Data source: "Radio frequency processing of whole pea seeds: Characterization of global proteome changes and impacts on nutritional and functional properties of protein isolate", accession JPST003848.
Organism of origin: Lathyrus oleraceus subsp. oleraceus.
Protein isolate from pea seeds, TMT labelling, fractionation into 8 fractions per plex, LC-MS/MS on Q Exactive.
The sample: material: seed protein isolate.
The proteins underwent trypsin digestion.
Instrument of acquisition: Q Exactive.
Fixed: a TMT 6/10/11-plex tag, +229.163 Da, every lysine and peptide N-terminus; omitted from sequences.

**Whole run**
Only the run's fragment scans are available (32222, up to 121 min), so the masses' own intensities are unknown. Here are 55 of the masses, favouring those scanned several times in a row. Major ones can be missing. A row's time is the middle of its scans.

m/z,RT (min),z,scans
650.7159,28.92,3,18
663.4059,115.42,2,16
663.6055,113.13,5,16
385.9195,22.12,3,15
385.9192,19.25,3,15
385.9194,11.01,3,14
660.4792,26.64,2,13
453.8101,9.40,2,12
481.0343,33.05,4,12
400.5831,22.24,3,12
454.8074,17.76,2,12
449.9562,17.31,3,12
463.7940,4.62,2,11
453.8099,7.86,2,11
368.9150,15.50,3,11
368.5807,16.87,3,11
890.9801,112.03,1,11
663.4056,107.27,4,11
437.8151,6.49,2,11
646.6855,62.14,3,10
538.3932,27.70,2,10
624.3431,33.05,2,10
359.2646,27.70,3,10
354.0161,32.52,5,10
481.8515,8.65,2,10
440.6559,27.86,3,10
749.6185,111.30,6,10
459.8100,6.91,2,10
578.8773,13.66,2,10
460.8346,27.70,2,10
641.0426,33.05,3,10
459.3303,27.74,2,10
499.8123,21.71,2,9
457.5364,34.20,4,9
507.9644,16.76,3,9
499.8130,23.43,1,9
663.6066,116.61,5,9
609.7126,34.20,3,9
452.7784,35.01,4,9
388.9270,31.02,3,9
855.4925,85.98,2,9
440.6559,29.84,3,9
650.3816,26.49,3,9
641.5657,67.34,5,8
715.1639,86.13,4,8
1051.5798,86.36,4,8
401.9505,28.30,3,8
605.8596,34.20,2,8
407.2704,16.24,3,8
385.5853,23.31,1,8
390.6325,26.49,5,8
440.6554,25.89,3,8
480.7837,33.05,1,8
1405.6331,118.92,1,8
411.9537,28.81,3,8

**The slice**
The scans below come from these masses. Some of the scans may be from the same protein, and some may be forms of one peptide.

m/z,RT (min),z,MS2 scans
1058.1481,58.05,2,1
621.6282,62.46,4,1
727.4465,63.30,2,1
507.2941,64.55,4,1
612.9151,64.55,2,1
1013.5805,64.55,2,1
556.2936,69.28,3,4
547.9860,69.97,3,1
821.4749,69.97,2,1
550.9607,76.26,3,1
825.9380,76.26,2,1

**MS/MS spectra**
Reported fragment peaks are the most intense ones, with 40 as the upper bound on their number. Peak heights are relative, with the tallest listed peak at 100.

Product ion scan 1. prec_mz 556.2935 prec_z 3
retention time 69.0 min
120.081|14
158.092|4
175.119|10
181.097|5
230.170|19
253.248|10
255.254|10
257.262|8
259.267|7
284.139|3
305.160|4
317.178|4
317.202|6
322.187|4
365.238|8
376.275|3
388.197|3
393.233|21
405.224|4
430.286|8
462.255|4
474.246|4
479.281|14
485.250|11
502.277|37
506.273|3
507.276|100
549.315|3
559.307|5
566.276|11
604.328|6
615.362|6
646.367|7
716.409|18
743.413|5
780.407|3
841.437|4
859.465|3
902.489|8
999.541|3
Plausible peptides:
- YNPPWTIPM[Oxidation]FR, probability 99%
Peak annotations:
120.081,immonium F
158.092,y1-NH3
175.119,y1
230.170,intact tag
284.139,internal PW
305.160,y2-NH3
322.187,y2
365.238,a1
393.233,b1
405.224,y3-CH4SO
479.281,a2
502.277,y4-CH4SO
507.276,b2
566.276,y4
604.328,b3
615.362,y5-CH4SO
716.409,y6-CH4SO
780.407,y6
902.489,y7-CH4SO
999.541,y8-CH4SO

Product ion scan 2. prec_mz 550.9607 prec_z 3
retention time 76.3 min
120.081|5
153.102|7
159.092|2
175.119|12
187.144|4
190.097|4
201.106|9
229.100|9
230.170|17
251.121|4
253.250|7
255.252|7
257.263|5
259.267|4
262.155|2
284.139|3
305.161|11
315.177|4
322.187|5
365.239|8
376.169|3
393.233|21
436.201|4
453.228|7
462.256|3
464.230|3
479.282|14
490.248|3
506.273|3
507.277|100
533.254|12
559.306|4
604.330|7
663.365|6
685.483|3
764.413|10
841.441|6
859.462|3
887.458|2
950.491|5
Compared with scan 1, the neutral mass is about 16.00 Da lighter. The peaks in common include scan 1's b1, b2, b3, y1 and y2. Moved by the same mass: scan 1's y6 to 764.413.
Plausible peptides:
- YNPPWTIPMFR, probability 99%
Peak annotations:
120.081,immonium F
159.092,immonium W
175.119,y1
201.106,internal PM-CO
229.100,internal PM
230.170,intact tag
284.139,internal PW
305.161,y2-NH3
322.187,y2
365.239,a1
376.169,internal PMF
393.233,b1
436.201,y3-NH3
453.228,y3
479.282,a2
490.248,b2-NH3
507.277,b2
533.254,y4-NH3
604.330,b3
663.365,y5
764.413,y6
859.462,a5
887.458,b5
950.491,y7

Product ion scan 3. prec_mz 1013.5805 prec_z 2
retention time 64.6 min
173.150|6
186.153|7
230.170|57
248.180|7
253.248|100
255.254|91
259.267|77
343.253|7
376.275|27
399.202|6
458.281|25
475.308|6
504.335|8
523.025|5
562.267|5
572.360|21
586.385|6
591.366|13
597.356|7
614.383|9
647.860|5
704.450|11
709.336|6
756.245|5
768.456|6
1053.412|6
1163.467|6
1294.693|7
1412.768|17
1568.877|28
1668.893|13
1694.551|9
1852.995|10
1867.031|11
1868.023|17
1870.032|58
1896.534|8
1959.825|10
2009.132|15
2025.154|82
Plausible peptides:
- LDRPGPFYFISGAK, probability 99%
Peak annotations:
230.170,intact tag
343.253,b1
376.275,y1
399.202,internal PGPF
458.281,b2
504.335,y3
562.267,internal PGPFY
586.385,a3
591.366,y4
597.356,b3-NH3
614.383,b3
704.450,y5
709.336,internal PGPFYF
768.456,b5
1412.768,y11
1568.877,y12

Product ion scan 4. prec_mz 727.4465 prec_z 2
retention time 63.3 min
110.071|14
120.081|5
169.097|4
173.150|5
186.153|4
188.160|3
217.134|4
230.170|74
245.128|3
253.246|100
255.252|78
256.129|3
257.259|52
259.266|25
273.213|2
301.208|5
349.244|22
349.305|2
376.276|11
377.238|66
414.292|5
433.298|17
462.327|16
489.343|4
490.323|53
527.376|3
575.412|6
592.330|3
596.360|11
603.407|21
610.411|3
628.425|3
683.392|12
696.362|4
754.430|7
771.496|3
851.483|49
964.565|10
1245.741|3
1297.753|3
Plausible peptides:
- FILPASYGK, probability 99%
Peak annotations:
120.081,immonium F
169.097,internal PA
230.170,intact tag
256.129,internal PAS
349.244,a1
376.276,y1
377.238,b1
433.298,y2
462.327,a2
490.323,b2
575.412,a3
596.360,y3
603.407,b3
683.392,y4
754.430,y5
771.496,b5
851.483,y6
964.565,y7

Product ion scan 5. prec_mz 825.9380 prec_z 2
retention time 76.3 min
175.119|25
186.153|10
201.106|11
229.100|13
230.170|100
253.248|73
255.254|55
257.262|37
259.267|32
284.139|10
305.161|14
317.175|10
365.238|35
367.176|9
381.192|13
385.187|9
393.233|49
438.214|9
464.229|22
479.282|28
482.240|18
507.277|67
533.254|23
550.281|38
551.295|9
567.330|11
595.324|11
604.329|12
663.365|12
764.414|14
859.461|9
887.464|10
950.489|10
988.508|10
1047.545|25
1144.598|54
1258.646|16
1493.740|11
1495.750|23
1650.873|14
Same neutral mass as scan 2, at another charge and at about the same time. The peaks in common include that scan's b1, b2, b3, b5, y1, y5, y6 and y7.
Plausible peptides:
- YNPPWTIPMFR, probability 99%
Peak annotations:
175.119,y1
201.106,internal PM-CO
229.100,internal PM
230.170,intact tag
284.139,internal PW
305.161,y2-NH3
365.238,a1
367.176,internal PWT-H2O
381.192,internal PPW
385.187,internal PWT
393.233,b1
479.282,a2
482.240,internal PPWT
507.277,b2
533.254,y4-NH3
550.281,y4
595.324,internal PPWTI
604.329,b3
663.365,y5
764.414,y6
859.461,a5
887.464,b5
950.489,y7
988.508,b6
1047.545,y8
1144.598,y9
1258.646,y10
1650.873,precursor

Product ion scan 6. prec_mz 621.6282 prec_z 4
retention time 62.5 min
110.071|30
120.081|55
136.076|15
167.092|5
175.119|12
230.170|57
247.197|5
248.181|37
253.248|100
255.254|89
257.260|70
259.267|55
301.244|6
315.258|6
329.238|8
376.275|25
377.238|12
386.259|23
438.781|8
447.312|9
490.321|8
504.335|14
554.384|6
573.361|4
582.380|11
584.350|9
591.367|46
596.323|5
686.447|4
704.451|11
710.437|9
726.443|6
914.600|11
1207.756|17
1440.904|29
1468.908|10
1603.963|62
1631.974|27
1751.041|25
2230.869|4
Plausible peptides:
- VKLDRPGPFYFISGAK isolated at M+1, probability 99%
Peak annotations:
120.081,immonium F
136.076,immonium Y
230.170,intact tag
301.244,a1
329.238,b1
376.275,y1
447.312,y2
504.335,y3
573.361,y4-H2O
591.367,y4
704.451,y5
726.443,b9-NH3++
914.600,b4
1207.756,b7-NH3
1440.904,a9
1468.908,b9
1603.963,a10
1631.974,b10

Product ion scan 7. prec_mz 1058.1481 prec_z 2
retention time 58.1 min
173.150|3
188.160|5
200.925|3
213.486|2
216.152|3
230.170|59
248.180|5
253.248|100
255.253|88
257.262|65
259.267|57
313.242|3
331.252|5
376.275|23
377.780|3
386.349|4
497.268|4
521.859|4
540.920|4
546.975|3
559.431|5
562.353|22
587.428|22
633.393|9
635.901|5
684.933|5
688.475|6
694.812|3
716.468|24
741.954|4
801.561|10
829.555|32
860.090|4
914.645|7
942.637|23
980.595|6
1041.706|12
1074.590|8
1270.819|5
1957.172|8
Plausible peptides:
- KELLVGGNVNAWK, probability 99%
Peak annotations:
230.170,intact tag
376.275,y1
559.431,a1
562.353,y2
587.428,b1
633.393,y3
684.933,b9++
688.475,a2
716.468,b2
741.954,b10++
801.561,a3
829.555,b3
914.645,a4
942.637,b4
1041.706,b5
1074.590,y8

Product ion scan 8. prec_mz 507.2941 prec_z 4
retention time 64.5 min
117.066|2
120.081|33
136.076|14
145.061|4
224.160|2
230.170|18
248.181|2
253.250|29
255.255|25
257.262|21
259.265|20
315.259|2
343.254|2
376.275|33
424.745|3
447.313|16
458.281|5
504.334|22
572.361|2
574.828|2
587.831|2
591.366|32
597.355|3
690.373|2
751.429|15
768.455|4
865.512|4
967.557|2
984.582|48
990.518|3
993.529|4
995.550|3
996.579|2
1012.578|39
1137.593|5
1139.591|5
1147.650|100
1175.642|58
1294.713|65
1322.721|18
The same neutral mass as scan 3, at another charge and at about the same time. Shared peaks include that scan's b1, b2, b5, y1, y3 and y4.
Plausible peptides:
- LDRPGPFYFISGAK, probability 99%
Peak annotations:
117.066,internal SG-CO
120.081,immonium F
136.076,immonium Y
145.061,internal SG
224.160,y2++
230.170,intact tag
315.259,a1
343.254,b1
376.275,y1
424.745,b6-NH3++
447.313,y2
458.281,b2
504.334,y3
591.366,y4
597.355,b3-NH3
751.429,b5-NH3
768.455,b5
865.512,b6
984.582,a7
995.550,b7-NH3
996.579,y7-H2O
1012.578,b7
1147.650,a8
1175.642,b8
1294.713,a9
1322.721,b9

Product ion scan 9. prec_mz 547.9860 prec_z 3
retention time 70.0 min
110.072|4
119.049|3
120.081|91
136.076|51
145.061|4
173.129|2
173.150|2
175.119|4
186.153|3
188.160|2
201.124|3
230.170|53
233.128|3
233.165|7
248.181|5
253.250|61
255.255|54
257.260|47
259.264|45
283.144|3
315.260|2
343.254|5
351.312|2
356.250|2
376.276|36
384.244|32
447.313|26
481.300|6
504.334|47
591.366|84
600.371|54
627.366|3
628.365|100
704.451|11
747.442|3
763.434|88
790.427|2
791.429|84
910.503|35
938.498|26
Compared with scan 3, this peptide measures about 384.21 Da lighter. The peaks in common include that scan's y1, y3, y4 and y5. Shifted by that mass: that scan's b5 to 384.244 (b2 here).
Plausible peptides:
- PGPFYFISGAK, probability 99%
Peak annotations:
120.081,immonium F
136.076,immonium Y
145.061,internal SG
173.129,internal IS-CO
201.124,internal IS
230.170,intact tag
356.250,a2
376.276,y1
384.244,b2
447.313,y2
481.300,b3
504.334,y3
591.366,y4
600.371,a4
628.365,b4
704.451,y5
763.434,a5
791.429,b5
910.503,a6
938.498,b6

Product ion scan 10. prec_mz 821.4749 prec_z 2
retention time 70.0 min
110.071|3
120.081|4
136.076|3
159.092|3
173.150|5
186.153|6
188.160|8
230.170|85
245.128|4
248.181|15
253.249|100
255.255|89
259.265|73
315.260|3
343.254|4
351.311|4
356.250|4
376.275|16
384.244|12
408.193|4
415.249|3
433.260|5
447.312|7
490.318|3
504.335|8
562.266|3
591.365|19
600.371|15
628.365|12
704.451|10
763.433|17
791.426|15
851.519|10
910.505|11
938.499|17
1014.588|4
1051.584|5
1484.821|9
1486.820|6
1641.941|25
The same neutral mass as scan 9, at another charge and at about the same time. The peaks in common include scan 9's b4, b5, b6, y1, y2, y3, y4 and y5.
Plausible peptides:
- PGPFYFISGAK, probability 99%
Peak annotations:
120.081,immonium F
136.076,immonium Y
230.170,intact tag
356.250,a2
376.275,y1
384.244,b2
408.193,internal PFY
447.312,y2
504.335,y3
591.365,y4
600.371,a4
628.365,b4
704.451,y5
763.433,a5
791.426,b5
851.519,y6
910.505,a6
938.499,b6
1014.588,y7
1051.584,b7
1641.941,precursor

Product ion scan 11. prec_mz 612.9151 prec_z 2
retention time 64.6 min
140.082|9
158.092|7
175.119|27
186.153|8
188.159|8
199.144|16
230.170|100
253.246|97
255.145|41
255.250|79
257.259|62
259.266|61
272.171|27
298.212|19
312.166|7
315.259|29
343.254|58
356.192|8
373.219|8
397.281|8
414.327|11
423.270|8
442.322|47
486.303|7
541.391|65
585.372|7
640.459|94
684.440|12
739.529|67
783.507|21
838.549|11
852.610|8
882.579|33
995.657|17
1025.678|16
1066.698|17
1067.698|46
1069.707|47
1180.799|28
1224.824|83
Plausible peptides:
- LVVVVITPR, probability 99%
Peak annotations:
158.092,y1-NH3
175.119,y1
199.144,internal VV
230.170,intact tag
255.145,y2-NH3
272.171,y2
298.212,internal VVV
315.259,a1
343.254,b1
356.192,y3-NH3
373.219,y3
397.281,internal VVVV
414.327,a2
442.322,b2
486.303,y4
541.391,b3
585.372,y5
640.459,b4
684.440,y6
739.529,b5
783.507,y7
852.610,b6
882.579,y8
1224.824,precursor

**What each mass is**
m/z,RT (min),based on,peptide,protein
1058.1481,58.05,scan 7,KELLVGGNVNAWK,Phytocyanin domain-containing protein (A0A9D4WNC8)
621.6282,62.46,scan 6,VKLDRPGPFYFISGAK isolated at M+1,Phytocyanin domain-containing protein (A0A9D4WNC8)
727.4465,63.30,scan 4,FILPASYGK,SOUL heme-binding family protein (A0A9D4VYD1)
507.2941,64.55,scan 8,LDRPGPFYFISGAK,Phytocyanin domain-containing protein (A0A9D4WNC8)
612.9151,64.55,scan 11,LVVVVITPR,Phytocyanin domain-containing protein (A0A9D4WNC8)
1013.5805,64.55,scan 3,LDRPGPFYFISGAK,Phytocyanin domain-containing protein (A0A9D4WNC8)
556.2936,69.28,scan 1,YNPPWTIPM[Oxidation]FR,SOUL heme-binding family protein (A0A9D4VYD1)
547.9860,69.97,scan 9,PGPFYFISGAK,Phytocyanin domain-containing protein (A0A9D4WNC8)
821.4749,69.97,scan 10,PGPFYFISGAK,Phytocyanin domain-containing protein (A0A9D4WNC8)
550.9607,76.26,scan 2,YNPPWTIPMFR,SOUL heme-binding family protein (A0A9D4VYD1)
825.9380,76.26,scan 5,YNPPWTIPMFR,SOUL heme-binding family protein (A0A9D4VYD1)

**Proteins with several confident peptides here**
- Scans 1, 2, 4 and 5: 2 peptides of SOUL heme-binding family protein (KIW84_076631, A0A9D4VYD1). These scans cover residues 137-145 and 208-218 of its 227 residues.
- Scans 3, 6, 7, 8, 9, 10 and 11: 5 peptides of Phytocyanin domain-containing protein (KIW84_051134, A0A9D4WNC8). These scans cover residues 25-37, 99-114 and 123-131 of its 185 residues.